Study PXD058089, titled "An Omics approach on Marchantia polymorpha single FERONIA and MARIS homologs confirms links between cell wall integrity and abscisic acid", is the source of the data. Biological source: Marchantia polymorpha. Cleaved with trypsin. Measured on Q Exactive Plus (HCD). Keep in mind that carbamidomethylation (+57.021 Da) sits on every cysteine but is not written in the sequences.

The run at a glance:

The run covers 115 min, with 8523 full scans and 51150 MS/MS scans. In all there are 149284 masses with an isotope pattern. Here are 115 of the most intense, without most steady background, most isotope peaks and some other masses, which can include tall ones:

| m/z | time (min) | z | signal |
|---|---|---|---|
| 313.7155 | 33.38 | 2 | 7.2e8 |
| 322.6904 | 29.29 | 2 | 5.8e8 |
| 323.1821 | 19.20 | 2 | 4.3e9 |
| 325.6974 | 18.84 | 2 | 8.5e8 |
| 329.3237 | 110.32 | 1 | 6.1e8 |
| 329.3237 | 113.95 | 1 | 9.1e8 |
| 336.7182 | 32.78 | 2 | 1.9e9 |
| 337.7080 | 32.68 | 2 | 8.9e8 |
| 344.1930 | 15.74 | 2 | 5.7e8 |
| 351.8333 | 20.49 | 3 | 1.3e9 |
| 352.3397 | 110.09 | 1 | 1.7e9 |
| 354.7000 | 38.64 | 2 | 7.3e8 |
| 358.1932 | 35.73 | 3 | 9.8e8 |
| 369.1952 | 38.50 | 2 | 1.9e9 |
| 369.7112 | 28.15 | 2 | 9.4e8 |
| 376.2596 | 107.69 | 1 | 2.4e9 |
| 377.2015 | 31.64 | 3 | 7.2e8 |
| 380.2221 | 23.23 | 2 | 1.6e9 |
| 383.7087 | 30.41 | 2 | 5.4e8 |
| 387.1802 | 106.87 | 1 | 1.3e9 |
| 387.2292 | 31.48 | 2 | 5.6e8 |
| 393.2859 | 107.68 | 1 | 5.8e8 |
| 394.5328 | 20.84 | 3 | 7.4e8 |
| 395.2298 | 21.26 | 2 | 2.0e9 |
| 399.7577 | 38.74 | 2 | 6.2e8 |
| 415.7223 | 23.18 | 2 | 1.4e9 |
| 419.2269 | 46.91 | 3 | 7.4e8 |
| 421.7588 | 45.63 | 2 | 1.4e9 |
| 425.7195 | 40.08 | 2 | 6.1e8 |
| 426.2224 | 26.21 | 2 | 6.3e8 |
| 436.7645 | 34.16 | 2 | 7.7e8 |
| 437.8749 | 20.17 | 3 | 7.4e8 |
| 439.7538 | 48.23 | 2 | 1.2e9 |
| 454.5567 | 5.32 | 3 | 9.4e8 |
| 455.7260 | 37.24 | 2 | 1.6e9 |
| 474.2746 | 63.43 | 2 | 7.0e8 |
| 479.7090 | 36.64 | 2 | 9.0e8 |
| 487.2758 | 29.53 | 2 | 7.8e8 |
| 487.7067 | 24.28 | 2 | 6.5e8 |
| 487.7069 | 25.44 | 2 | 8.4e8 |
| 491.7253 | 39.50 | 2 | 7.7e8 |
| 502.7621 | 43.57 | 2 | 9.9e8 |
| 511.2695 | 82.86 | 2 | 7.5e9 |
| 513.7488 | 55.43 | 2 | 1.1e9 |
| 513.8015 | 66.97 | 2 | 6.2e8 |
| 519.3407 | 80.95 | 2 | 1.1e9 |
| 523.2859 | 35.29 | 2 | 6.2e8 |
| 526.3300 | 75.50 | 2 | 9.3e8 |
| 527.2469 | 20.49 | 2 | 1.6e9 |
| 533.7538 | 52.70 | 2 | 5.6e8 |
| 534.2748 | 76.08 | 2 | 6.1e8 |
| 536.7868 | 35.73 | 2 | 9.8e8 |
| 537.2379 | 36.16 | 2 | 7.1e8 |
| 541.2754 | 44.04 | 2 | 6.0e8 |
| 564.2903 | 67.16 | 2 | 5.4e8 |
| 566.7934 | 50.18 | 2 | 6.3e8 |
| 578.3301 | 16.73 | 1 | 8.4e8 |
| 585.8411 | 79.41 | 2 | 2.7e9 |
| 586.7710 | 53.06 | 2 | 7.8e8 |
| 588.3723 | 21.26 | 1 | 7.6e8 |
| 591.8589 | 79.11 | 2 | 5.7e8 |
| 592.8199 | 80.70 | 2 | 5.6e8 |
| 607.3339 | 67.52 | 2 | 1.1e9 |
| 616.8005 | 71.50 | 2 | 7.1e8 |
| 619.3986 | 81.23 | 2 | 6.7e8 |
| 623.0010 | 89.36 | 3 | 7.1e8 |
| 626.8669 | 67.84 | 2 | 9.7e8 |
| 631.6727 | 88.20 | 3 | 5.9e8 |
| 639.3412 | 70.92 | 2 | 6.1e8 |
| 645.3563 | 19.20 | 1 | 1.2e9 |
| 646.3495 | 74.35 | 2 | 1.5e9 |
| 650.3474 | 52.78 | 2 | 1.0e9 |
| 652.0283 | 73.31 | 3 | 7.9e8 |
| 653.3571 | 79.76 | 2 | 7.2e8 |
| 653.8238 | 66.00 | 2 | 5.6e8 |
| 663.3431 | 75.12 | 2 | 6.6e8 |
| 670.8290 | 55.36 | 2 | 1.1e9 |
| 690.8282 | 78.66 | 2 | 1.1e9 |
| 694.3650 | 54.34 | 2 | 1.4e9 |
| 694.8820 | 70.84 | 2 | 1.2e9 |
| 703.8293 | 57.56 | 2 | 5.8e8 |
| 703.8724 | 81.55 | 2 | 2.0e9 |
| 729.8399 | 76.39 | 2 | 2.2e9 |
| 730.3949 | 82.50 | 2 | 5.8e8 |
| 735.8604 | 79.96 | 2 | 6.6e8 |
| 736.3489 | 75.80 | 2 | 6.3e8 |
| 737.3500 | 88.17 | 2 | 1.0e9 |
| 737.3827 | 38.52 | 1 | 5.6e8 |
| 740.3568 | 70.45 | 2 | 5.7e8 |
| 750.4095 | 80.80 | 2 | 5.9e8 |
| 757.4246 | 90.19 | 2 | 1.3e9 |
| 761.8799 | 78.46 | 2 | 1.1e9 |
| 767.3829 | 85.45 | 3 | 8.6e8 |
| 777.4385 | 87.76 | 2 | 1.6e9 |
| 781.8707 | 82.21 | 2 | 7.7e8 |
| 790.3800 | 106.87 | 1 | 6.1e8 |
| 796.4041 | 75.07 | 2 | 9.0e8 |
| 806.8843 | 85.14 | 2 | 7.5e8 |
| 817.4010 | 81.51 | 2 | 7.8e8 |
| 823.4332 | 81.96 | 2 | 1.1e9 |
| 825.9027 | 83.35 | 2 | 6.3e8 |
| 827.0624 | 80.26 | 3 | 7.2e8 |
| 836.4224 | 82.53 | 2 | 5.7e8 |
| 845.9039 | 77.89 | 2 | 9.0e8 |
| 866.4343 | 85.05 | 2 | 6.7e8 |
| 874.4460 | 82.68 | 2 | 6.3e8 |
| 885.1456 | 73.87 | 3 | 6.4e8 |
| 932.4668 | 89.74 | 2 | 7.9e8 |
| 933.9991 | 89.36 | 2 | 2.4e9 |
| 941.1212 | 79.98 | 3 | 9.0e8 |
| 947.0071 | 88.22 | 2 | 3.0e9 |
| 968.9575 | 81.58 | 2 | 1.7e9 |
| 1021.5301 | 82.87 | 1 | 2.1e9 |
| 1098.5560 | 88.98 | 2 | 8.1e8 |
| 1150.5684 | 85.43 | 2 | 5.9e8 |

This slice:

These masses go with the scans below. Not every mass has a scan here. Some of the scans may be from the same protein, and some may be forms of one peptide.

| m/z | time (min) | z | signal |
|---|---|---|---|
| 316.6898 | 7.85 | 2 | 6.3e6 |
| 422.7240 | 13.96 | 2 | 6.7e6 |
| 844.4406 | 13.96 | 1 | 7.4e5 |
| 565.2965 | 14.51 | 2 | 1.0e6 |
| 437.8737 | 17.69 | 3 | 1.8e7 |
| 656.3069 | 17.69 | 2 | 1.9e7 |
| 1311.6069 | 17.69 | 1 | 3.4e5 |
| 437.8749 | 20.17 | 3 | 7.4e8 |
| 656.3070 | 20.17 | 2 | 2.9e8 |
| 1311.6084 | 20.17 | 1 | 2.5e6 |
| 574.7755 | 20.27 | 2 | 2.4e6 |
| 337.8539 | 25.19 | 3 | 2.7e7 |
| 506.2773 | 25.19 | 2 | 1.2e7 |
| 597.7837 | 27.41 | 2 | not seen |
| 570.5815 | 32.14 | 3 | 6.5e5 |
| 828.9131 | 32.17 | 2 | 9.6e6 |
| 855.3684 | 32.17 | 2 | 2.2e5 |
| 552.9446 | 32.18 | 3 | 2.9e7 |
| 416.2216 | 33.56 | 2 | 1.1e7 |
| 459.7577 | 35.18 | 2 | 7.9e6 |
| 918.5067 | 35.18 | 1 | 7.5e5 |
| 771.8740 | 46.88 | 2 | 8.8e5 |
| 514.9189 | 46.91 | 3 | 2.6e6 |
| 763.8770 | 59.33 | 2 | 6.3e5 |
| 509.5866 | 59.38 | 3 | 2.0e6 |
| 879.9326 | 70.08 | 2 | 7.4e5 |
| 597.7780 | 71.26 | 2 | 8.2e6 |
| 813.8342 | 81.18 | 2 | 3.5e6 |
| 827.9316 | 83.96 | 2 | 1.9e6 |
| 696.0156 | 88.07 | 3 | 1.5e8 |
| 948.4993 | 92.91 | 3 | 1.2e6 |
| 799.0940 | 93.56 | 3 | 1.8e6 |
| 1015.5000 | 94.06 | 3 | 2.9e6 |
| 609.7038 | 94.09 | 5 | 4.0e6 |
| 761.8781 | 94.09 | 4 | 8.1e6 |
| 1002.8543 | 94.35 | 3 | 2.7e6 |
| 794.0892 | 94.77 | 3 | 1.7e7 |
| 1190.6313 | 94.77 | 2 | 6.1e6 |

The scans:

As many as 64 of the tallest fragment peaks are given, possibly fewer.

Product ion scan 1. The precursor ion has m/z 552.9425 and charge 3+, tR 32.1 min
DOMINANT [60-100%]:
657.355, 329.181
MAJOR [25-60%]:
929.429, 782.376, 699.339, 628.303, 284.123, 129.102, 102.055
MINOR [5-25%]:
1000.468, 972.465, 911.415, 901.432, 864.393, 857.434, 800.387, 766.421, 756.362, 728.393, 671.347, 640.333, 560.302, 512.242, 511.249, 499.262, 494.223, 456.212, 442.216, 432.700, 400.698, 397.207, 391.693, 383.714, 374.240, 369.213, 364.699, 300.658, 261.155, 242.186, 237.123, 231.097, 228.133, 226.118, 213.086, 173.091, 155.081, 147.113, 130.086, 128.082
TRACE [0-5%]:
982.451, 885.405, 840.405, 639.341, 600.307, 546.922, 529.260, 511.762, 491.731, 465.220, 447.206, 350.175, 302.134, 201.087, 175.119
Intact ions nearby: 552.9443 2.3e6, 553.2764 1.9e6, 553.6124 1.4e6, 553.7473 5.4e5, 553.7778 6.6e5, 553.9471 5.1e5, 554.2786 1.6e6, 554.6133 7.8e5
Candidate: LRNDEATEAPGEINK
ID confidence: 99%
From: NADH:flavin oxidoreductase/NADH oxidase N-terminal domain-containing protein (Mp_5g09670, A0AAF6BGP0)
Annotated peaks: {"147.113": "y1", "261.155": "y2", "374.240": "y3", "560.302": "y5", "657.355": "y6", "329.181": "y6^2+", "728.393": "y7", "364.699": "y7^2+", "857.434": "y8", "499.262": "b4", "628.303": "b5", "699.339": "b6", "350.175": "b6^2+", "800.387": "b7", "400.698": "b7^2+", "929.429": "b8", "465.220": "b8^2+", "1000.468": "b9", "129.102": "y1-18", "130.086": "y1-17", "639.341": "y6-18", "640.333": "y6-17", "840.405": "y8-17", "782.376": "b7-18", "391.693": "b7-18^2+", "911.415": "b8-18", "456.212": "b8-18^2+", "982.451": "b9-18", "491.731": "b9-18^2+", "600.307": "a5", "671.347": "a6", "901.432": "a8", "155.081": "internal PG", "173.091": "internal AT", "201.087": "internal EA", "213.086": "internal TE-18", "226.118": "internal APG", "228.133": "internal IN", "231.097": "internal TE", "284.123": "internal PGE", "302.134": "internal EAT", "397.207": "internal PGEI", "511.249": "internal PGEIN", "102.055": "immonium E"}

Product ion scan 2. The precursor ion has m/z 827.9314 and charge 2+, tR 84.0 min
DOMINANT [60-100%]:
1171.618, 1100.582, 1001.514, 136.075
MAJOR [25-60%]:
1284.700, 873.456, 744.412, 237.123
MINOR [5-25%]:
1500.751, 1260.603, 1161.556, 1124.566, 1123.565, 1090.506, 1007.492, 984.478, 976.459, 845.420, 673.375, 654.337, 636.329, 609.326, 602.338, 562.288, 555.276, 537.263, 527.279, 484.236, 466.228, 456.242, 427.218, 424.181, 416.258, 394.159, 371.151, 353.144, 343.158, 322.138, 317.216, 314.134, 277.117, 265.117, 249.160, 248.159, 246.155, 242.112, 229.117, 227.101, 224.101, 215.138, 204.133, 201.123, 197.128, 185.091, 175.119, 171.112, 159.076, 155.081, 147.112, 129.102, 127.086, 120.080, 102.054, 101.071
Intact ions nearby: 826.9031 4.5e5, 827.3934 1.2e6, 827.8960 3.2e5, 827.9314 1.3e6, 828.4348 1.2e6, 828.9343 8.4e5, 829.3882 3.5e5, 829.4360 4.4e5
Candidate: GPSELAVQEAAWGLAR
ID confidence: 99%
From: Fructose-bisphosphate aldolase (AXG93_4542s1060, A0A176W271)
Annotated peaks: {"175.119": "y1", "246.155": "y2", "416.258": "y4", "602.338": "y5", "673.375": "y6", "744.412": "y7", "873.456": "y8", "1001.514": "y9", "1100.582": "y10", "1171.618": "y11", "1284.700": "y12", "155.081": "b2", "242.112": "b3", "371.151": "b4", "484.236": "b5", "555.276": "b6", "654.337": "b7", "984.478": "y9-17", "224.101": "b3-18", "353.144": "b4-18", "466.228": "b5-18", "537.263": "b6-18", "636.329": "b7-18", "127.086": "a2", "343.158": "a4", "456.242": "a5", "527.279": "a6", "171.112": "internal AV", "185.091": "internal PS", "314.134": "internal PSE", "427.218": "internal PSEL", "101.071": "immonium Q", "102.054": "immonium E"}

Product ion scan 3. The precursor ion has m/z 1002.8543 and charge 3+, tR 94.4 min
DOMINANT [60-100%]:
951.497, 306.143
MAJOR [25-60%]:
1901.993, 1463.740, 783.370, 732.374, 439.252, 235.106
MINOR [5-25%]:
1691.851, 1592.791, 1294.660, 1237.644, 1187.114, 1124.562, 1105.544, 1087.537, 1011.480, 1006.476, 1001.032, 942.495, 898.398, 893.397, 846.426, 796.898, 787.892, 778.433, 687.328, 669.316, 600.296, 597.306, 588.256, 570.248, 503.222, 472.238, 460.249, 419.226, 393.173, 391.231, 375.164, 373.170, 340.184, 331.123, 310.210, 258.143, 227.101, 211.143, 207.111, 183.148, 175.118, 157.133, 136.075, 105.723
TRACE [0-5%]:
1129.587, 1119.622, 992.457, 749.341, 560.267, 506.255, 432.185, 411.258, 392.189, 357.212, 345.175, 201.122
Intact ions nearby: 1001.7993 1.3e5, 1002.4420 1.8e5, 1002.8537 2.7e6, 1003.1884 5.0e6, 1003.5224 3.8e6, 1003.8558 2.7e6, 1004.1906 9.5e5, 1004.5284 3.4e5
Candidate: YAAISQDSGLVPIVEPEILLDGEHGIDR
ID confidence: 99%
From: Fructose-bisphosphate aldolase (AXG93_4542s1060, A0A176W271)
Annotated peaks: {"175.118": "y1", "460.249": "y4", "597.306": "y5", "783.370": "y7", "392.189": "y7^2+", "898.398": "y8", "1011.480": "y9", "1124.562": "y10", "1237.644": "y11", "1463.740": "y13", "732.374": "y13^2+", "1592.791": "y14", "796.898": "y14^2+", "1691.851": "y15", "846.426": "y15^2+", "1901.993": "y17", "951.497": "y17^2+", "1001.032": "y18^2+", "1187.114": "y22^2+", "1294.660": "y24^2+", "235.106": "b2", "306.143": "b3", "419.226": "b4", "506.255": "b5", "749.341": "b7", "893.397": "b9", "1006.476": "b10", "1105.544": "b11", "787.892": "y14-18^2+", "942.495": "y17-18^2+", "1087.537": "b11-18", "207.111": "a2", "391.231": "a4", "183.148": "internal PI-28", "201.122": "internal IS", "211.143": "internal PI", "227.101": "internal EP", "258.143": "internal SGL", "310.210": "internal LVP", "331.123": "internal SQD", "340.184": "internal PEI", "357.212": "internal SGLV", "373.170": "internal DSGL", "439.252": "internal PIVE", "136.075": "immonium Y"}

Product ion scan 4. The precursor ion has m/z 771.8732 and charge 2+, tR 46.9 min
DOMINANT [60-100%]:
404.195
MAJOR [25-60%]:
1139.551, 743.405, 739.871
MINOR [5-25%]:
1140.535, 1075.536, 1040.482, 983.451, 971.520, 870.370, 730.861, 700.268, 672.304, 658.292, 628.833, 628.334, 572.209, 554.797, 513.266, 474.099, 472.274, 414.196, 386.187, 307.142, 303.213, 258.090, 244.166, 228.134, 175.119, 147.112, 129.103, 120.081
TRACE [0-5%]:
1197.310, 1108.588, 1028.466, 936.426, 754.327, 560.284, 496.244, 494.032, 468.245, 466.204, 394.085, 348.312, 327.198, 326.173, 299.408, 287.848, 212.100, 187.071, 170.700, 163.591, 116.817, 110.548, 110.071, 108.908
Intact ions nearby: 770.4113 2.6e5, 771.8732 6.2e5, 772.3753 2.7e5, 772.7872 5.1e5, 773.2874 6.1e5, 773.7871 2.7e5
Candidate: DAM[Oxidation]THGAAVLGVPCK
ID confidence: 99%
From: 2-C-methyl-D-erythritol 4-phosphate cytidylyltransferase, chloroplastic (Mp_3g06780, A0AAF6AY45)
Annotated peaks: {"147.112": "y1", "307.142": "y2", "404.195": "y3", "560.284": "y5", "971.520": "y10", "1108.588": "y11", "554.797": "y11^2+", "187.071": "b2", "572.209": "b5", "700.268": "b7", "870.370": "b9", "983.451": "b10", "1040.482": "b11", "1139.551": "b12", "129.103": "y1-18", "739.871": "prec-64^2+", "258.090": "internal PC", "110.071": "immonium H"}

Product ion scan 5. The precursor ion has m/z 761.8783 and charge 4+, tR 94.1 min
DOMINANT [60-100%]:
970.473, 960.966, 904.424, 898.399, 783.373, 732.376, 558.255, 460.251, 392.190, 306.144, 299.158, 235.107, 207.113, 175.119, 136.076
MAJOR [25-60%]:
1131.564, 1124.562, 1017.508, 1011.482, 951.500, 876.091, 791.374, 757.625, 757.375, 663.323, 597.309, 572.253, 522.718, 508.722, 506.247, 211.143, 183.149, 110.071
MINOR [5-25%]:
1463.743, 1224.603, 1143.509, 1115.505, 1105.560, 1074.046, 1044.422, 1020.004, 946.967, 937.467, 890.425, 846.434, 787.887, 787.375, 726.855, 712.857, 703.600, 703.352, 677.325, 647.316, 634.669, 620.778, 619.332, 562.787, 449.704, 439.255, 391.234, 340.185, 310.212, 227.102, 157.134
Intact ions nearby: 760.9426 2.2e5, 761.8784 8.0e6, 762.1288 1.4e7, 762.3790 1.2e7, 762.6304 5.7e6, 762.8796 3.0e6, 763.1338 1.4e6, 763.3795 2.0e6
Relative to scan 3, the neutral mass is about 37.94 Da heavier. Shared peaks include scan 3's y7^2+, y8, y9, y10, y13, y13^2+, y15^2+ and y17^2+. Shifted by that mass: scan 3's b10 to 1044.422.
Candidate: YAAISQDSGLVPIVEPEILLDGEHGIDR plus a calcium ion in place of two protons (+37.947 Da), site not determined
ID confidence: 90%
From: Fructose-bisphosphate aldolase (AXG93_4542s1060, A0A176W271)
Annotated peaks: {"175.119": "y1", "460.251": "y4", "597.309": "y5", "299.158": "y5^2+", "783.373": "y7", "392.190": "y7^2+", "898.399": "y8", "449.704": "y8^2+", "1011.482": "y9", "506.247": "y9^2+", "1124.562": "y10", "562.787": "y10^2+", "619.332": "y11^2+", "1463.743": "y13", "732.376": "y13^2+", "846.434": "y15^2+", "951.500": "y17^2+", "634.669": "y17^3+", "876.091": "y24^3+", "937.467": "y26^3+", "703.352": "y26^4+", "235.107": "b2", "306.144": "b3", "1044.422": "b10", "787.887": "y14-18^2+", "207.113": "a2", "757.375": "prec-18^4+", "757.625": "prec-17^4+", "183.149": "internal PI-28", "211.143": "internal PI", "227.102": "internal EP", "310.212": "internal LVP", "340.185": "internal PEI", "439.255": "internal PIVE", "110.071": "immonium H", "136.076": "immonium Y", "703.600": "y26^4+ isotope"}

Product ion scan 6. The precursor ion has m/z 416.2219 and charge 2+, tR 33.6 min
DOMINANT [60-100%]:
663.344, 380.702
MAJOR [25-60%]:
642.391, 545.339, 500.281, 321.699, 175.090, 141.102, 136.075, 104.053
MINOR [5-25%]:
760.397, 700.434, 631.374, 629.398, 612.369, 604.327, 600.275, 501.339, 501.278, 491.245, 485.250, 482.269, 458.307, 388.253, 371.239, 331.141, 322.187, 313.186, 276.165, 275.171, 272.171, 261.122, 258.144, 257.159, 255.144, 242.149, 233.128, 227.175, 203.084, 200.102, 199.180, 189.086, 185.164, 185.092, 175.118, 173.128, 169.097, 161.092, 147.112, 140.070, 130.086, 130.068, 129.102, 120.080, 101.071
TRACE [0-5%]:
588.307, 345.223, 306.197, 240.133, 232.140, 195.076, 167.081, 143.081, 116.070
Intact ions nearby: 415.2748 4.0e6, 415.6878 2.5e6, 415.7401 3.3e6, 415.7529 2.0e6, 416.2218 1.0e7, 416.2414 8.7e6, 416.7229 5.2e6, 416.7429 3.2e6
Candidate: APYEVPR
ID confidence: 99%
From: NADH:flavin oxidoreductase/NADH oxidase N-terminal domain-containing protein (Mp_5g09670, A0AAF6BGP0)
Annotated peaks: {"175.118": "y1", "272.171": "y2", "371.239": "y3", "500.281": "y4", "663.344": "y5", "760.397": "y6", "380.702": "y6^2+", "169.097": "b2", "255.144": "y2-17", "482.269": "y4-18", "141.102": "a2", "233.128": "internal PY-28", "261.122": "internal PY", "136.075": "immonium Y"}
Likely co-fragmented peptide: MAQILQK [z=2] - y1 147.112, b2 203.084, y2 275.171, b3 331.141, y3 388.253, y4 501.339, y5 629.398, y6 700.434

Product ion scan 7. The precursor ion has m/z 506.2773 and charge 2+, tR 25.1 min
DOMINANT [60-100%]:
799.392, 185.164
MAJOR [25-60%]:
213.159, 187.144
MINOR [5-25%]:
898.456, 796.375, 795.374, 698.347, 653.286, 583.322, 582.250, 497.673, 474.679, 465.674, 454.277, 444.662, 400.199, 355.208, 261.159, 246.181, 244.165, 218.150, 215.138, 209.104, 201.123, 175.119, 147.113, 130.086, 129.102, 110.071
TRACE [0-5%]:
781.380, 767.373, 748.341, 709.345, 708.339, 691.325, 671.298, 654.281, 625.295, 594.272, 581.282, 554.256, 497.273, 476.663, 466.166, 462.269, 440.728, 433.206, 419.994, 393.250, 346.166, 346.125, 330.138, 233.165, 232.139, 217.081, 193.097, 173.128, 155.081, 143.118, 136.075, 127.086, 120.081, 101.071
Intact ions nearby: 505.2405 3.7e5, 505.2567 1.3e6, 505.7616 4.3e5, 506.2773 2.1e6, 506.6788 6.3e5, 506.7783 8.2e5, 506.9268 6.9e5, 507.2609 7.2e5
Candidate: LVTDEVHAK
ID confidence: 99%
From: NADH:flavin oxidoreductase/NADH oxidase N-terminal domain-containing protein (Mp_5g09670, A0AAF6BGP0)
Annotated peaks: {"147.113": "y1", "218.150": "y2", "355.208": "y3", "454.277": "y4", "583.322": "y5", "698.347": "y6", "799.392": "y7", "400.199": "y7^2+", "898.456": "y8", "213.159": "b2", "129.102": "y1-18", "130.086": "y1-17", "201.123": "y2-17", "781.380": "y7-18", "440.728": "y8-18^2+", "185.164": "a2", "497.273": "prec-18^2+", "209.104": "internal HA", "217.081": "internal TD", "346.125": "internal TDE", "110.071": "immonium H"}

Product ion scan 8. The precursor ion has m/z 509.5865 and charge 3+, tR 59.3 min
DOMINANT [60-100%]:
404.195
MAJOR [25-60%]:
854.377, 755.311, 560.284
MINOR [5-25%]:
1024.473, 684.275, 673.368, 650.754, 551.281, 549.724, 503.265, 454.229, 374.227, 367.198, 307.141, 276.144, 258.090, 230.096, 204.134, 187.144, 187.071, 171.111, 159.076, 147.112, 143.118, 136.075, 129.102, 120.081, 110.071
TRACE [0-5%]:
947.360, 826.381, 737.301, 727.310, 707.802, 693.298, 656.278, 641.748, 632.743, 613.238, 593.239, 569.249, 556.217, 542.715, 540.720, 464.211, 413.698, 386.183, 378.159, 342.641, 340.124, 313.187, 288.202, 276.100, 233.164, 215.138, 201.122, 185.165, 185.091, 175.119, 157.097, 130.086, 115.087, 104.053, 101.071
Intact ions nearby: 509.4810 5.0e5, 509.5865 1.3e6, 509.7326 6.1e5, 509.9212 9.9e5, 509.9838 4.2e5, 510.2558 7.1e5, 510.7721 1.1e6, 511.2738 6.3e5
Compared with scan 4, this peptide measures about 15.99 Da lighter. Shared peaks include scan 4's b2, y1, y2, y3 and y5. Moved by the same mass: scan 4's b5 to 556.217, b7 to 684.275, b9 to 854.377.
Candidate: DAMTHGAAVLGVPCK
ID confidence: 99%
From: 2-C-methyl-D-erythritol 4-phosphate cytidylyltransferase, chloroplastic (Mp_3g06780, A0AAF6AY45)
Annotated peaks: {"147.112": "y1", "307.141": "y2", "404.195": "y3", "503.265": "y4", "560.284": "y5", "673.368": "y6", "187.071": "b2", "556.217": "b5", "613.238": "b6", "684.275": "b7", "342.641": "b7^2+", "755.311": "b8", "378.159": "b8^2+", "854.377": "b9", "129.102": "y1-18", "130.086": "y1-17", "386.183": "y3-18", "737.301": "b8-18", "159.076": "a2", "656.278": "a7", "826.381": "a9", "143.118": "internal AV-28", "157.097": "internal GV", "171.111": "internal AV", "230.096": "internal PC-28", "258.090": "internal PC", "104.053": "immonium M", "110.071": "immonium H"}
Likely co-fragmented peptide: DSHSDEYLHTDLAPSYGK [z=4] - y2 204.134, b3 340.124, y3 367.198, y4 454.229, y5 551.281

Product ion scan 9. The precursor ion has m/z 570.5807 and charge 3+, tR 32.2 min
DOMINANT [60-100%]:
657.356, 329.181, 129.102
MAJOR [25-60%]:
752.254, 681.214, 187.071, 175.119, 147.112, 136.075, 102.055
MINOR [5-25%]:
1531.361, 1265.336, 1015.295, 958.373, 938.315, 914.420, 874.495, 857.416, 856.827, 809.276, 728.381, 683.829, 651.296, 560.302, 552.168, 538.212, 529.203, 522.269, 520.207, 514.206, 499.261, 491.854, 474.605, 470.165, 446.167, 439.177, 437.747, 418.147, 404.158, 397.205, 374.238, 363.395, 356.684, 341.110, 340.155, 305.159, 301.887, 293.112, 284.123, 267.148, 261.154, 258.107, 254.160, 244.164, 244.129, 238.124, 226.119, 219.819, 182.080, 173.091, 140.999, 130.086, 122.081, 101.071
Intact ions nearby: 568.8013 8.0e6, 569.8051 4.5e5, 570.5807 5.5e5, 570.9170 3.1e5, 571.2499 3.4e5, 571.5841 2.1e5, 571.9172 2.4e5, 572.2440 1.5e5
Relative to scan 1, this peptide measures about 52.91 Da heavier. Recurring here: scan 1's y1, y2, y3, y5, y6, y6^2+ and y7. Shifted by that mass: scan 1's b4 to 552.168, b5 to 681.214, b6 to 752.254.
Candidate: LRNDEATEAPGEINK plus an iron(III) ion in place of three protons (+52.911 Da), site not determined
ID confidence: 90%
From: NADH:flavin oxidoreductase/NADH oxidase N-terminal domain-containing protein (Mp_5g09670, A0AAF6BGP0)
Annotated peaks: {"147.112": "y1", "261.154": "y2", "374.238": "y3", "560.302": "y5", "657.356": "y6", "329.181": "y6^2+", "728.381": "y7", "552.168": "b4", "681.214": "b5", "341.110": "b5^2+", "752.254": "b6", "129.102": "y1-18", "130.086": "y1-17", "244.129": "y2-17", "418.147": "b7-18^2+", "226.119": "internal APG", "284.123": "internal PGE", "397.205": "internal PGEI", "102.055": "immonium E"}

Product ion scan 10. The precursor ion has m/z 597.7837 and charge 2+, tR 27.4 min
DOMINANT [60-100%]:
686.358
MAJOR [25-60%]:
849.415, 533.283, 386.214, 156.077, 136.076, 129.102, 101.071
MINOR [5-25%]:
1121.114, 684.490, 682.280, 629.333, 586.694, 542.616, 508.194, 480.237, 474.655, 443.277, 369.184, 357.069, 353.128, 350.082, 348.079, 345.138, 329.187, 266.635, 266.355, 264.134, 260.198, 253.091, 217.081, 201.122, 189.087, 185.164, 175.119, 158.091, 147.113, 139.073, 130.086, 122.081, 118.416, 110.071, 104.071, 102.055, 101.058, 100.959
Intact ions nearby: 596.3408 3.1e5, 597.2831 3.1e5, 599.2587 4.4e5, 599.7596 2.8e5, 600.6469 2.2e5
Candidate: TDQYGGSVPNR with an M+1 precursor
ID confidence: 99%
From: NADH:flavin oxidoreductase/NADH oxidase N-terminal domain-containing protein (Mp_5g09670, A0AAF6BGP0)
Annotated peaks: {"175.119": "y1", "386.214": "y3", "629.333": "y6", "686.358": "y7", "849.415": "y8", "217.081": "b2", "345.138": "b3", "508.194": "b4", "158.091": "y1-17", "369.184": "y3-17", "480.237": "y9-18^2+", "189.087": "a2", "101.071": "immonium Q", "136.076": "immonium Y"}

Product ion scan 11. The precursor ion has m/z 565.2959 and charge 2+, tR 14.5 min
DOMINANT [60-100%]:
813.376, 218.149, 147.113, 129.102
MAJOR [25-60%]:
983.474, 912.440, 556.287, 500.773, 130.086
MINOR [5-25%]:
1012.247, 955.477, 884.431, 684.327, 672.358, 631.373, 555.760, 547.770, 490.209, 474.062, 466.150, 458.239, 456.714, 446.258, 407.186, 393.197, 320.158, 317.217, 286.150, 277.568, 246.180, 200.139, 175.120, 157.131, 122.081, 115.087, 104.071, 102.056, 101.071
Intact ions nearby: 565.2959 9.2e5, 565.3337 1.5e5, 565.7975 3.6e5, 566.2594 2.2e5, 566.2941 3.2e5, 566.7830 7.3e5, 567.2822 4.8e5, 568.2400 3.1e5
Candidate: ERATPEEVAK
ID confidence: 99%
From: Fructose-bisphosphate aldolase (AXG93_4542s1060, A0A176W271)
Annotated peaks: {"147.113": "y1", "218.149": "y2", "317.217": "y3", "446.258": "y4", "672.358": "y6", "500.773": "y9^2+", "286.150": "b2", "458.239": "b4", "684.327": "b6", "813.376": "b7", "407.186": "b7^2+", "912.440": "b8", "983.474": "b9", "129.102": "y1-18", "130.086": "y1-17", "200.139": "y2-18", "102.056": "a1", "955.477": "a9", "556.287": "prec-18^2+"}

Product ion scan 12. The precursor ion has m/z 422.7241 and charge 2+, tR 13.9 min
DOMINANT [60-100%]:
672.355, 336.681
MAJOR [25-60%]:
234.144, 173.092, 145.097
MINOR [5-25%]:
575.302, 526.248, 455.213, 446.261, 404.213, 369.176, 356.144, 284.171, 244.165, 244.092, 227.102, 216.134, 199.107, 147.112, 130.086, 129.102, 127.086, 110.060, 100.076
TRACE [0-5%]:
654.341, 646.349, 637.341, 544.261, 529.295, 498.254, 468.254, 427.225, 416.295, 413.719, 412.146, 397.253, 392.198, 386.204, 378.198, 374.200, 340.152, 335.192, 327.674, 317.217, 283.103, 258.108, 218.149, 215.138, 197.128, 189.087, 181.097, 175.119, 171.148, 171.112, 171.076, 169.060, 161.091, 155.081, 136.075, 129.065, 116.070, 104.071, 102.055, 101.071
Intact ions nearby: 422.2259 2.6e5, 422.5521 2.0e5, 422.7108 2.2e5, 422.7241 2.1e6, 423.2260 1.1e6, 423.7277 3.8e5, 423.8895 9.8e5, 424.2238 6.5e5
Relative to scan 11, this peptide measures about 285.14 Da lighter. Shared peaks include that scan's y1, y2, y3, y4 and y6. Shifted by that mass: scan 11's b4 to 173.092 (b2 here).
Candidate: ATPEEVAK
ID confidence: 99%
From: Fructose-bisphosphate aldolase (AXG93_4542s1060, A0A176W271)
Annotated peaks: {"147.112": "y1", "218.149": "y2", "317.217": "y3", "446.261": "y4", "575.302": "y5", "672.355": "y6", "336.681": "y6^2+", "173.092": "b2", "129.102": "y1-18", "130.086": "y1-17", "654.341": "y6-18", "327.674": "y6-18^2+", "378.198": "y7-18^2+", "155.081": "b2-18", "145.097": "a2", "413.719": "prec-18^2+", "171.112": "internal VA", "181.097": "internal TP-18", "199.107": "internal TP", "227.102": "internal PE", "356.144": "internal PEE", "455.213": "internal PEEV", "526.248": "internal PEEVA", "102.055": "immonium E"}

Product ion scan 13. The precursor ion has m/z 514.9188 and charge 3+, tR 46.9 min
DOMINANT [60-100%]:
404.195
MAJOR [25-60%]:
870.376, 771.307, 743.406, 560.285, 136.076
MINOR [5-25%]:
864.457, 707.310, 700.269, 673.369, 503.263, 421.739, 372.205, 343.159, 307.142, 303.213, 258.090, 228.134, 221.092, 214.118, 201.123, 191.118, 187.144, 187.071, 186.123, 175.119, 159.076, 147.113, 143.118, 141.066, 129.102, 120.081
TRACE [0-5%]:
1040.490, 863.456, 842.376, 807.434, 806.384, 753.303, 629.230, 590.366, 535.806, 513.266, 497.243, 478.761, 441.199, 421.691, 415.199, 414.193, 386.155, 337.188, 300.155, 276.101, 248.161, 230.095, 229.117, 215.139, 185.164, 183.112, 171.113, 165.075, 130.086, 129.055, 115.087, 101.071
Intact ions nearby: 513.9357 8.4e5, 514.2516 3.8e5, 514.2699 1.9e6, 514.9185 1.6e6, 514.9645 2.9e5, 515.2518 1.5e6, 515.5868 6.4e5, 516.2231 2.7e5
The same neutral mass as scan 4, in a different charge state and at about the same time. Recurring here: that scan's b2, b7, b9, y1, y2, y3 and y5.
Candidate: DAM[Oxidation]THGAAVLGVPCK
ID confidence: 99%
From: 2-C-methyl-D-erythritol 4-phosphate cytidylyltransferase, chloroplastic (Mp_3g06780, A0AAF6AY45)
Annotated peaks: {"147.113": "y1", "307.142": "y2", "404.195": "y3", "503.263": "y4", "560.285": "y5", "673.369": "y6", "337.188": "y6^2+", "187.071": "b2", "629.230": "b6", "700.269": "b7", "771.307": "b8", "386.155": "b8^2+", "870.376": "b9", "129.102": "y1-18", "130.086": "y1-17", "707.310": "b8-64", "753.303": "b8-18", "159.076": "a2", "842.376": "a9", "143.118": "internal AV-28", "171.113": "internal AV", "230.095": "internal PC-28", "258.090": "internal PC"}

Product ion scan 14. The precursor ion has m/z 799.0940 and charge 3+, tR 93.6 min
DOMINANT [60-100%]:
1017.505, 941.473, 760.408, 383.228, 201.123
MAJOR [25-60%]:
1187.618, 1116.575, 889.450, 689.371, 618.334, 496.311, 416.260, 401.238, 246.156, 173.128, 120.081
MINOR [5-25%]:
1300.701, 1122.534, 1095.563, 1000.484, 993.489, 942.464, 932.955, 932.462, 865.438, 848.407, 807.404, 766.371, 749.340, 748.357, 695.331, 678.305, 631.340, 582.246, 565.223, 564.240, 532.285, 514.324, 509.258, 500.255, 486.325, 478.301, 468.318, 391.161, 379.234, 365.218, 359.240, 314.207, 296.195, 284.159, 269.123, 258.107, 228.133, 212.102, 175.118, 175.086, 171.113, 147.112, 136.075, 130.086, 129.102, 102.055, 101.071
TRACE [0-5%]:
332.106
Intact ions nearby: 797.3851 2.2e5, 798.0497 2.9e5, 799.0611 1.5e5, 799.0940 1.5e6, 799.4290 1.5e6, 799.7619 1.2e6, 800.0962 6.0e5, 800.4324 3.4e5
Relative to scan 2, this peptide measures about 740.41 Da heavier. Recurring here: that scan's y1, y2 and y4.
Candidate: TVISIPNGPSELAVQEAAW[Oxidation]GLAR
ID confidence: 90%
From: Fructose-bisphosphate aldolase (AXG93_4542s1060, A0A176W271)
Annotated peaks: {"175.118": "y1", "246.156": "y2", "359.240": "y3", "416.260": "y4", "618.334": "y5", "689.371": "y6", "760.408": "y7", "889.450": "y8", "1017.505": "y9", "509.258": "y9^2+", "1116.575": "y10", "1187.618": "y11", "1300.701": "y12", "941.473": "y18^2+", "201.123": "b2", "314.207": "b3", "401.238": "b4", "514.324": "b5", "1095.563": "b11", "1000.484": "y9-17", "500.255": "y9-18^2+", "932.462": "y18-18^2+", "932.955": "y18-17^2+", "296.195": "b3-18", "383.228": "b4-18", "496.311": "b5-18", "173.128": "a2", "486.325": "a5", "171.113": "internal AV", "212.102": "internal PN", "228.133": "internal VQ", "258.107": "internal QE", "269.123": "internal PNG", "582.246": "internal PNGPSE", "101.071": "immonium Q", "102.055": "immonium E"}

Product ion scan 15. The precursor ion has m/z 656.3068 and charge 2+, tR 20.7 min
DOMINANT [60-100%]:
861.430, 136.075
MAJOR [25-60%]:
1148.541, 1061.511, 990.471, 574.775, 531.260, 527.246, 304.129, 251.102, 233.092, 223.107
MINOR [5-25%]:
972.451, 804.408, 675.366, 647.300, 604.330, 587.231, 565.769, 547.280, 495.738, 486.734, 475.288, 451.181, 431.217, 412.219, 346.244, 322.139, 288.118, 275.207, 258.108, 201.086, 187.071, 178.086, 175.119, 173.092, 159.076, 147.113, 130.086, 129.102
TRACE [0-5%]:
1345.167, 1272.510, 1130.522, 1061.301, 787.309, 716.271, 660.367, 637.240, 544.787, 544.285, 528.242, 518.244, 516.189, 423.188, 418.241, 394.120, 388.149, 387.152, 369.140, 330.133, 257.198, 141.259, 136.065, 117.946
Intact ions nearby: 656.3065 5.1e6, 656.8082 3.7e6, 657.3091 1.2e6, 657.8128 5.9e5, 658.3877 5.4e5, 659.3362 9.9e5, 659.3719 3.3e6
Candidate: YSAEGEAEEAKK
ID confidence: 99%
From: Fructose-bisphosphate aldolase (AXG93_4542s1060, A0A176W271)
Annotated peaks: {"147.113": "y1", "275.207": "y2", "346.244": "y3", "475.288": "y4", "604.330": "y5", "675.366": "y6", "804.408": "y7", "861.430": "y8", "431.217": "y8^2+", "990.471": "y9", "495.738": "y9^2+", "1061.511": "y10", "531.260": "y10^2+", "1148.541": "y11", "574.775": "y11^2+", "251.102": "b2", "322.139": "b3", "451.181": "b4", "637.240": "b6", "129.102": "y1-18", "130.086": "y1-17", "257.198": "y2-18", "486.734": "y9-18^2+", "1130.522": "y11-18", "565.769": "y11-18^2+", "233.092": "b2-18", "304.129": "b3-18", "223.107": "a2", "423.188": "a4", "647.300": "prec-18^2+", "159.076": "internal SA", "173.092": "internal AE-28", "187.071": "internal EG", "201.086": "internal AE", "258.108": "internal AEG", "288.118": "internal SAE", "387.152": "internal AEGE", "136.075": "immonium Y"}

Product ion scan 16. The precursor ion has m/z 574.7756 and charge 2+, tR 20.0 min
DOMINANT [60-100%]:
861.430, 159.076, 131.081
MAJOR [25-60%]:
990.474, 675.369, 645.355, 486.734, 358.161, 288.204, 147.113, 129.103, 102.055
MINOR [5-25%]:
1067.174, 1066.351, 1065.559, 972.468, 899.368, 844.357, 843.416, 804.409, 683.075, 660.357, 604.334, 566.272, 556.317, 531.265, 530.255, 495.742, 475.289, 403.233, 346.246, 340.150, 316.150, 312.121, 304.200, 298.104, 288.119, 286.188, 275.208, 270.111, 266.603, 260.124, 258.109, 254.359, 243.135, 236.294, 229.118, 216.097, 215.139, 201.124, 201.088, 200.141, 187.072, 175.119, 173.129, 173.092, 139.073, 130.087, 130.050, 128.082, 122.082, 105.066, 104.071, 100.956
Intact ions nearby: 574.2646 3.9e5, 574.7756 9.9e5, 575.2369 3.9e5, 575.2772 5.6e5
Compared with scan 15, the neutral mass is about 163.06 Da lighter. The peaks in common include scan 15's y4, y5, y6, y7, y8, y9, y9^2+ and y10^2+. Shifted by that mass: scan 15's b3 to 159.076 (b2 here), b4 to 288.119 (b3 here).
Candidate: SAEGEAEEAKK
ID confidence: 99%
From: Fructose-bisphosphate aldolase (AXG93_4542s1060, A0A176W271)
Annotated peaks: {"147.113": "y1", "275.208": "y2", "346.246": "y3", "475.289": "y4", "604.334": "y5", "675.369": "y6", "804.409": "y7", "861.430": "y8", "990.474": "y9", "495.742": "y9^2+", "531.265": "y10^2+", "159.076": "b2", "288.119": "b3", "129.103": "y1-18", "130.087": "y1-17", "843.416": "y8-18", "972.468": "y9-18", "486.734": "y9-18^2+", "270.111": "b3-18", "131.081": "a2", "260.124": "a3", "566.272": "prec-17^2+", "173.092": "internal AE-28", "187.072": "internal EG", "200.141": "internal AK", "201.088": "internal AE", "258.109": "internal AEG", "102.055": "immonium E"}

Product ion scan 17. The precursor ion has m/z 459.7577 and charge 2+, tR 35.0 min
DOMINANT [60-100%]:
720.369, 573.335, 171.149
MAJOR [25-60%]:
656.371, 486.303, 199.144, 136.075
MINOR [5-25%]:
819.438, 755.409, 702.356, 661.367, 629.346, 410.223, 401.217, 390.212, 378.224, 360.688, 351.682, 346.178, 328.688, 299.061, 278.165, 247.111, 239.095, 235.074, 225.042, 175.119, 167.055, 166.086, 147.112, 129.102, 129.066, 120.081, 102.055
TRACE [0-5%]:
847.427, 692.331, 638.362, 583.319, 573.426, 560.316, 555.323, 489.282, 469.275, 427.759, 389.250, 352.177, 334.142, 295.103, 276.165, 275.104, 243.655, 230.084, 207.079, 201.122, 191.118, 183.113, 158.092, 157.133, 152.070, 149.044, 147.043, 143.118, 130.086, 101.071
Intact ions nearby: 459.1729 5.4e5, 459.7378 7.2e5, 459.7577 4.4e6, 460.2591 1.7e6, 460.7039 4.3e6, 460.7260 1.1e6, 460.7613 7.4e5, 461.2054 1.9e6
Candidate: VVM[Oxidation]SPLTR
ID confidence: 99%
From: NADH:flavin oxidoreductase/NADH oxidase N-terminal domain-containing protein (Mp_5g09670, A0AAF6BGP0)
Annotated peaks: {"175.119": "y1", "276.165": "y2", "389.250": "y3", "486.303": "y4", "243.655": "y4^2+", "573.335": "y5", "720.369": "y6", "360.688": "y6^2+", "819.438": "y7", "410.223": "y7^2+", "199.144": "b2", "346.178": "b3", "158.092": "y1-17", "469.275": "y4-17", "555.323": "y5-18", "278.165": "y5-18^2+", "656.371": "y6-64", "702.356": "y6-18", "328.688": "y6-64^2+", "351.682": "y6-18^2+", "352.177": "y6-17^2+", "378.224": "y7-64^2+", "401.217": "y7-18^2+", "171.149": "a2", "427.759": "prec-64^2+", "207.079": "internal M[Oxidation]S-28", "235.074": "internal M[Oxidation]S", "247.111": "internal VM[Oxidation]", "334.142": "internal VM[Oxidation]S"}

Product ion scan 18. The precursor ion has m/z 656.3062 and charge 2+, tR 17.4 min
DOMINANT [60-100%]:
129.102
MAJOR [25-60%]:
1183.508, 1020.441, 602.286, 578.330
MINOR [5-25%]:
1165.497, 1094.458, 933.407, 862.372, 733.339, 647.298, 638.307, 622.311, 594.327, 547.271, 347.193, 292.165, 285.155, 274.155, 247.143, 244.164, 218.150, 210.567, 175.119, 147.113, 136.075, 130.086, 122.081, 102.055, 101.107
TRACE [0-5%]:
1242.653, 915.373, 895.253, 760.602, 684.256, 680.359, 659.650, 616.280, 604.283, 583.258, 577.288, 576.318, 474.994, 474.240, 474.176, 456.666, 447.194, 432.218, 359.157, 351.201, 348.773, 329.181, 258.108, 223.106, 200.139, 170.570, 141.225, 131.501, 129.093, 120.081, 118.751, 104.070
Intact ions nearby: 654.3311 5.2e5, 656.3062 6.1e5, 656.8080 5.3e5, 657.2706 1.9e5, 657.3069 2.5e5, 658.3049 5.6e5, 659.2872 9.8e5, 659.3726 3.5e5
Candidate: KYSAEGEAEEAK
ID confidence: 99%
From: Fructose-bisphosphate aldolase (AXG93_4542s1060, A0A176W271)
Annotated peaks: {"147.113": "y1", "218.150": "y2", "347.193": "y3", "547.271": "y5", "733.339": "y7", "862.372": "y8", "933.407": "y9", "1020.441": "y10", "1183.508": "y11", "292.165": "b2", "1094.458": "b10", "1165.497": "b11", "583.258": "b11^2+", "129.102": "y1-18", "130.086": "y1-17", "200.139": "y2-18", "329.181": "y3-18", "274.155": "b2-18", "432.218": "b4-18", "101.107": "a1", "351.201": "a3", "647.298": "prec-18^2+", "258.108": "internal AEG", "102.055": "immonium E", "136.075": "immonium Y"}

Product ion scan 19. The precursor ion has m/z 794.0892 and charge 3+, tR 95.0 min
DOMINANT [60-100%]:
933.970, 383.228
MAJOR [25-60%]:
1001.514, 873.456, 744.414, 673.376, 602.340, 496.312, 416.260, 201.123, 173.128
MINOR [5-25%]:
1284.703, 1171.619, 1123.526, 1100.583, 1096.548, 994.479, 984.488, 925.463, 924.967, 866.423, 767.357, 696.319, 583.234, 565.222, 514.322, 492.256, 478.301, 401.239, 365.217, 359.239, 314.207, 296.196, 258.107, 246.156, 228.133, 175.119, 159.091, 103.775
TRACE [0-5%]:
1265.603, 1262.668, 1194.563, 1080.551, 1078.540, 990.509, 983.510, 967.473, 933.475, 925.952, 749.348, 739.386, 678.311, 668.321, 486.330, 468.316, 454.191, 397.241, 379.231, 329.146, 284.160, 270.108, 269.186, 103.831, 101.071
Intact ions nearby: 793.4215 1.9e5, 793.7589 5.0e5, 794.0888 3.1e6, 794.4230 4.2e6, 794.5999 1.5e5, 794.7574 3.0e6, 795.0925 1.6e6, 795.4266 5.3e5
Against scan 14, the neutral mass is about 15.01 Da lighter. Recurring here: scan 14's b2, b3, b4, b5, y1, y2, y3 and y4. Moved by the same mass, divided by the ion's charge: scan 14's y18^2+ to 933.970.
Candidate: TVISIPN[Deamidated]GPSELAVQEAAWGLAR
ID confidence: 95%
From: Fructose-bisphosphate aldolase (AXG93_4542s1060, A0A176W271)
Annotated peaks: {"175.119": "y1", "246.156": "y2", "359.239": "y3", "416.260": "y4", "602.340": "y5", "673.376": "y6", "744.414": "y7", "873.456": "y8", "1001.514": "y9", "1100.583": "y10", "1171.619": "y11", "1284.703": "y12", "933.970": "y18^2+", "990.509": "y19^2+", "201.123": "b2", "314.207": "b3", "401.239": "b4", "514.322": "b5", "1096.548": "b11", "983.510": "y9-18", "984.488": "y9-17", "492.256": "y9-18^2+", "924.967": "y18-18^2+", "925.463": "y18-17^2+", "296.196": "b3-18", "383.228": "b4-18", "496.312": "b5-18", "1078.540": "b11-18", "1262.668": "b13-18", "173.128": "a2", "486.330": "a5", "228.133": "internal VQ", "258.107": "internal QE", "270.108": "internal PN[Deamidated]G", "329.146": "internal QEA", "454.191": "internal PN[Deamidated]GPS", "583.234": "internal PN[Deamidated]GPSE", "101.071": "immonium Q", "159.091": "immonium W"}

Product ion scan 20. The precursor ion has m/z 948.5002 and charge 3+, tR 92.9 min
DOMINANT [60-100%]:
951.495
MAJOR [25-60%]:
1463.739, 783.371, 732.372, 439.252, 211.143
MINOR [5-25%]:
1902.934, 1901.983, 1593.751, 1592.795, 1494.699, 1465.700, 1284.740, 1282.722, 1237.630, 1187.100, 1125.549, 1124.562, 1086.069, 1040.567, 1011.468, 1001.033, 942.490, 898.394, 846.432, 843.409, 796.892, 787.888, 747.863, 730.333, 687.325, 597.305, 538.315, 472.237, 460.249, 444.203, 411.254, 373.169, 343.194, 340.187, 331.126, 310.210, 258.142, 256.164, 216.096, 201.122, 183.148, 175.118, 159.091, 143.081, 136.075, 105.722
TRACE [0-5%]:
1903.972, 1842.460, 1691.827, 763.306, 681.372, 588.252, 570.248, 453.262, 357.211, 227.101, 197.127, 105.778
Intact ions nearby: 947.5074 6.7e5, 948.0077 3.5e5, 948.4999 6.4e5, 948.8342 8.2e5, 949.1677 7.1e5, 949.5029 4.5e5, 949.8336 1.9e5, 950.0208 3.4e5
Against scan 3, the neutral mass is about 163.06 Da lighter. Shared peaks include that scan's y14, y14^2+, y15, y15^2+, y17, y17^2+, y18^2+ and y22^2+. Moved by the same mass: scan 3's b3 to 143.081 (b2 here), b4 to 256.164 (b3 here), b5 to 343.194 (b4 here), b9 to 730.333 (b8 here), b10 to 843.409 (b9 here).
Candidate: AAISQDSGLVPIVEPEILLDGEHGIDR
ID confidence: 99%
From: Fructose-bisphosphate aldolase (AXG93_4542s1060, A0A176W271)
Annotated peaks: {"175.118": "y1", "460.249": "y4", "597.305": "y5", "783.371": "y7", "898.394": "y8", "1011.468": "y9", "1124.562": "y10", "1237.630": "y11", "1463.739": "y13", "732.372": "y13^2+", "1592.795": "y14", "796.892": "y14^2+", "1691.827": "y15", "846.432": "y15^2+", "1901.983": "y17", "951.495": "y17^2+", "1001.033": "y18^2+", "1086.069": "y20^2+", "1187.100": "y22^2+", "143.081": "b2", "256.164": "b3", "343.194": "b4", "730.333": "b8", "843.409": "b9", "942.490": "b10", "787.888": "y14-18^2+", "183.148": "internal PI-28", "197.127": "internal VP", "201.122": "internal IS", "211.143": "internal PI", "216.096": "internal SQ", "227.101": "internal EP", "258.142": "internal SGL", "310.210": "internal LVP", "340.187": "internal PEI", "357.211": "internal SGLV", "373.169": "internal DSGL", "439.252": "internal PIVE", "444.203": "internal ISQD", "681.372": "internal PEILLD"}

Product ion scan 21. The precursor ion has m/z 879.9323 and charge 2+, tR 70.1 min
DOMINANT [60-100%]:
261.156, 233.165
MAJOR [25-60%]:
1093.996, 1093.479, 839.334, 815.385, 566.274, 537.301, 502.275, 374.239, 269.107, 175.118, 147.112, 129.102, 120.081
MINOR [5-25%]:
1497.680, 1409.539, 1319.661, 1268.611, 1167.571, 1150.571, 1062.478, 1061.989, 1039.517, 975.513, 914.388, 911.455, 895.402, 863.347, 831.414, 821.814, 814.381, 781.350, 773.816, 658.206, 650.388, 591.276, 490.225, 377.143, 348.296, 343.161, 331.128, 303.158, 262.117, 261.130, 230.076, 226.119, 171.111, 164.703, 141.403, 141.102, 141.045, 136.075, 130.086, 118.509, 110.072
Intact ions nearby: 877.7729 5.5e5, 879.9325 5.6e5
Candidate: LFNDTQQNM[Oxidation]LYLNK with an M+1 precursor
ID confidence: 99%
From: starch synthase (AXG93_3384s1460, A0A176WH60)
Annotated peaks: {"147.112": "y1", "374.239": "y3", "537.301": "y4", "650.388": "y5", "911.455": "y7", "1039.517": "y8", "1167.571": "y9", "1268.611": "y10", "261.156": "b2", "490.225": "b4", "591.276": "b5", "1497.680": "b12", "129.102": "y1-18", "130.086": "y1-17", "975.513": "y8-64", "1150.571": "y9-17", "814.381": "y13-17^2+", "233.165": "a2", "230.076": "internal ND", "262.117": "internal FN", "377.143": "internal FND", "120.081": "immonium F", "136.075": "immonium Y"}

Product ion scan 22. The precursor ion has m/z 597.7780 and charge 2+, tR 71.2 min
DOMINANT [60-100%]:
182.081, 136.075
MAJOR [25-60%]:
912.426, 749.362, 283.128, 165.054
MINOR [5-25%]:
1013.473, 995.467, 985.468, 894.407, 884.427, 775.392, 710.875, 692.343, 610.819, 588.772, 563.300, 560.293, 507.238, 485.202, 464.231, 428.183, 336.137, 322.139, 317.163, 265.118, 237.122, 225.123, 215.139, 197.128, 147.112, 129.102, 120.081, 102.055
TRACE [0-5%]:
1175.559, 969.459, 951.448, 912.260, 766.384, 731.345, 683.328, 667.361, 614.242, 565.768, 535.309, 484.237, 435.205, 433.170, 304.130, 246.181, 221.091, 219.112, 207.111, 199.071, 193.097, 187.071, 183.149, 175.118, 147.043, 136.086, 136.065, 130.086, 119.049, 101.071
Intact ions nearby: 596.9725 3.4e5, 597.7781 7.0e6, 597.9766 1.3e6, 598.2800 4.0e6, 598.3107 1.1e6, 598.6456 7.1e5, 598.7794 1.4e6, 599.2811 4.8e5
Candidate: KGMFVEGYTY
ID confidence: 99%
From: Fructose-bisphosphate aldolase (AXG93_4542s1060, A0A176W271)
Annotated peaks: {"182.081": "y1", "283.128": "y2", "317.163": "b3", "464.231": "b4", "563.300": "b5", "692.343": "b6", "749.362": "b7", "912.426": "b8", "1013.473": "b9", "507.238": "b9^2+", "265.118": "y2-18", "428.183": "y3-18", "485.202": "y4-18", "614.242": "y5-18", "731.345": "b7-18", "894.407": "b8-18", "995.467": "b9-18", "535.309": "a5", "884.427": "a8", "588.772": "prec-18^2+", "187.071": "internal EG", "193.097": "internal GY-28", "221.091": "internal GY", "304.130": "internal GYT-18", "322.139": "internal GYT", "336.137": "internal GMF", "435.205": "internal GMFV", "102.055": "immonium E", "120.081": "immonium F", "136.075": "immonium Y"}

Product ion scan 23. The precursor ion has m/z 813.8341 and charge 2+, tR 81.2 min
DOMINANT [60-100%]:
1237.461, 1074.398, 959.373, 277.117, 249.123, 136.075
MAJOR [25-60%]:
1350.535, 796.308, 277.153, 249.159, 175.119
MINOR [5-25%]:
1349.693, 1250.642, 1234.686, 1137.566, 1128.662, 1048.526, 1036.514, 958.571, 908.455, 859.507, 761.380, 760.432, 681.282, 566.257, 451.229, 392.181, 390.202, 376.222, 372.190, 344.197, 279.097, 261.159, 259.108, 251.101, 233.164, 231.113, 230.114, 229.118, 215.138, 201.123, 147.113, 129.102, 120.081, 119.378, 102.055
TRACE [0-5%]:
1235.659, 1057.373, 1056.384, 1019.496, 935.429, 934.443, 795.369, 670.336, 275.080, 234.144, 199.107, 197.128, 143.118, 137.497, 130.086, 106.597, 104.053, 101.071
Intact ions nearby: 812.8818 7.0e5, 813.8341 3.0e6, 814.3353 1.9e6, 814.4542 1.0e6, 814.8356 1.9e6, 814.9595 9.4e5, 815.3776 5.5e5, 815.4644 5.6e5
Candidate: EFLYDYDDDFER
ID confidence: 99%
From: starch synthase (AXG93_3384s1460, A0A176WH60)
Annotated peaks: {"175.119": "y1", "451.229": "y3", "566.257": "y4", "681.282": "y5", "796.308": "y6", "959.373": "y7", "1074.398": "y8", "1237.461": "y9", "1350.535": "y10", "277.117": "b2", "390.202": "b3", "1056.384": "y8-18", "1057.373": "y8-17", "259.108": "b2-18", "372.190": "b3-18", "102.055": "a1", "249.123": "a2", "233.164": "internal FL-28", "249.159": "internal LY-28", "251.101": "internal YD-28", "261.159": "internal FL", "277.153": "internal LY", "279.097": "internal YD", "392.181": "internal LYD", "120.081": "immonium F", "136.075": "immonium Y"}

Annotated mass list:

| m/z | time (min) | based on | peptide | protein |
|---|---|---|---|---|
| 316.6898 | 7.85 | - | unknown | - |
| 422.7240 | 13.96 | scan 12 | ATPEEVAK | Fructose-bisphosphate aldolase (A0A176W271) |
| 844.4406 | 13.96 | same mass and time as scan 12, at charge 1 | ATPEEVAK | Fructose-bisphosphate aldolase (A0A176W271) |
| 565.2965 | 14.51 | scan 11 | ERATPEEVAK | Fructose-bisphosphate aldolase (A0A176W271) |
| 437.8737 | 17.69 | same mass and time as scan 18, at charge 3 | KYSAEGEAEEAK | Fructose-bisphosphate aldolase (A0A176W271) |
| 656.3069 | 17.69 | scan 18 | KYSAEGEAEEAK | Fructose-bisphosphate aldolase (A0A176W271) |
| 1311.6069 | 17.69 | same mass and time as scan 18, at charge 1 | KYSAEGEAEEAK | Fructose-bisphosphate aldolase (A0A176W271) |
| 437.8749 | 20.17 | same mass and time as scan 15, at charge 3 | YSAEGEAEEAKK | Fructose-bisphosphate aldolase (A0A176W271) |
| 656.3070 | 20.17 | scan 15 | YSAEGEAEEAKK | Fructose-bisphosphate aldolase (A0A176W271) |
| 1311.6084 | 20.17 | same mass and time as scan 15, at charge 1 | YSAEGEAEEAKK | Fructose-bisphosphate aldolase (A0A176W271) |
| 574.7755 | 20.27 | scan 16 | SAEGEAEEAKK | Fructose-bisphosphate aldolase (A0A176W271) |
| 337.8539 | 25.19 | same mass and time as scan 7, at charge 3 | LVTDEVHAK | NADH:flavin oxidoreductase/NADH oxidase N-terminal domain-containing protein (A0AAF6BGP0) |
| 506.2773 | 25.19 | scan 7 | LVTDEVHAK | NADH:flavin oxidoreductase/NADH oxidase N-terminal domain-containing protein (A0AAF6BGP0) |
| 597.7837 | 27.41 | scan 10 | TDQYGGSVPNR with an M+1 precursor | NADH:flavin oxidoreductase/NADH oxidase N-terminal domain-containing protein (A0AAF6BGP0) |
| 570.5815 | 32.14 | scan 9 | LRNDEATEAPGEINK plus an iron(III) ion in place of three protons (+52.911 Da), site not determined | NADH:flavin oxidoreductase/NADH oxidase N-terminal domain-containing protein (A0AAF6BGP0) |
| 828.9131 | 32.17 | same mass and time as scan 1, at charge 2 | LRNDEATEAPGEINK | NADH:flavin oxidoreductase/NADH oxidase N-terminal domain-containing protein (A0AAF6BGP0) |
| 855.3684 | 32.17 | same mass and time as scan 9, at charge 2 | LRNDEATEAPGEINK with an iron(III) ion in place of three protons (+52.911 Da); the site is not settled | NADH:flavin oxidoreductase/NADH oxidase N-terminal domain-containing protein (A0AAF6BGP0) |
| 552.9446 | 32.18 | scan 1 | LRNDEATEAPGEINK | NADH:flavin oxidoreductase/NADH oxidase N-terminal domain-containing protein (A0AAF6BGP0) |
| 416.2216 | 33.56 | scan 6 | APYEVPR | NADH:flavin oxidoreductase/NADH oxidase N-terminal domain-containing protein (A0AAF6BGP0) |
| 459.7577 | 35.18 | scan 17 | VVM[Oxidation]SPLTR | NADH:flavin oxidoreductase/NADH oxidase N-terminal domain-containing protein (A0AAF6BGP0) |
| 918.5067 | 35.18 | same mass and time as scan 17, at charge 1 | VVM[Oxidation]SPLTR | NADH:flavin oxidoreductase/NADH oxidase N-terminal domain-containing protein (A0AAF6BGP0) |
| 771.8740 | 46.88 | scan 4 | DAM[Oxidation]THGAAVLGVPCK | 2-C-methyl-D-erythritol 4-phosphate cytidylyltransferase, chloroplastic (A0AAF6AY45) |
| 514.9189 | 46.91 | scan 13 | DAM[Oxidation]THGAAVLGVPCK | 2-C-methyl-D-erythritol 4-phosphate cytidylyltransferase, chloroplastic (A0AAF6AY45) |
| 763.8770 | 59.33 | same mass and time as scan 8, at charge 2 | DAMTHGAAVLGVPCK | 2-C-methyl-D-erythritol 4-phosphate cytidylyltransferase, chloroplastic (A0AAF6AY45) |
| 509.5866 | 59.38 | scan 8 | DAMTHGAAVLGVPCK | 2-C-methyl-D-erythritol 4-phosphate cytidylyltransferase, chloroplastic (A0AAF6AY45) |
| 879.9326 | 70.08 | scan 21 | LFNDTQQNM[Oxidation]LYLNK with an M+1 precursor | starch synthase (A0A176WH60) |
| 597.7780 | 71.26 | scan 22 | KGMFVEGYTY | Fructose-bisphosphate aldolase (A0A176W271) |
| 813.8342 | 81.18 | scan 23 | EFLYDYDDDFER | starch synthase (A0A176WH60) |
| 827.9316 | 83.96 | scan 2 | GPSELAVQEAAWGLAR | Fructose-bisphosphate aldolase (A0A176W271) |
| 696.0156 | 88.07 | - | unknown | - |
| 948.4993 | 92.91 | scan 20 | AAISQDSGLVPIVEPEILLDGEHGIDR | Fructose-bisphosphate aldolase (A0A176W271) |
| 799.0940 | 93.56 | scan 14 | TVISIPNGPSELAVQEAAW[Oxidation]GLAR | Fructose-bisphosphate aldolase (A0A176W271) |
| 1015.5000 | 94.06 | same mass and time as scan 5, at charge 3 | YAAISQDSGLVPIVEPEILLDGEHGIDR and a calcium ion in place of two protons (+37.947 Da), position not fixed by the fragments | Fructose-bisphosphate aldolase (A0A176W271) |
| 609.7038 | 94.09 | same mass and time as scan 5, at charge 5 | YAAISQDSGLVPIVEPEILLDGEHGIDR + a calcium ion in place of two protons (+37.947 Da) (site open) | Fructose-bisphosphate aldolase (A0A176W271) |
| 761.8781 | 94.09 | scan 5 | YAAISQDSGLVPIVEPEILLDGEHGIDR with a calcium ion in place of two protons (+37.947 Da); the site is not settled | Fructose-bisphosphate aldolase (A0A176W271) |
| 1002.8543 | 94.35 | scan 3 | YAAISQDSGLVPIVEPEILLDGEHGIDR | Fructose-bisphosphate aldolase (A0A176W271) |
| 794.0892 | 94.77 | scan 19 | TVISIPN[Deamidated]GPSELAVQEAAWGLAR | Fructose-bisphosphate aldolase (A0A176W271) |
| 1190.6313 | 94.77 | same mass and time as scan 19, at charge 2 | TVISIPN[Deamidated]GPSELAVQEAAWGLAR | Fructose-bisphosphate aldolase (A0A176W271) |

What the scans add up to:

- Scans 1, 6, 7, 9, 10 and 17: 5 peptides of NADH:flavin oxidoreductase/NADH oxidase N-terminal domain-containing protein (Mp_5g09670, A0AAF6BGP0). These scans cover residues 21-43, 87-95, 141-147 and 198-208 of its 386 residues.
- Scans 2, 3, 5, 11, 12, 14, 15, 16, 18, 19, 20 and 22: 10 peptides of Fructose-bisphosphate aldolase (AXG93_4542s1060, A0A176W271). These scans cover residues 188-238, 279-288 and 377-398 of its 398 residues.
- Scans 21 and 23: 2 peptides of starch synthase (AXG93_3384s1460, A0A176WH60). These scans cover residues 46-59 and 298-309 of its 659 residues.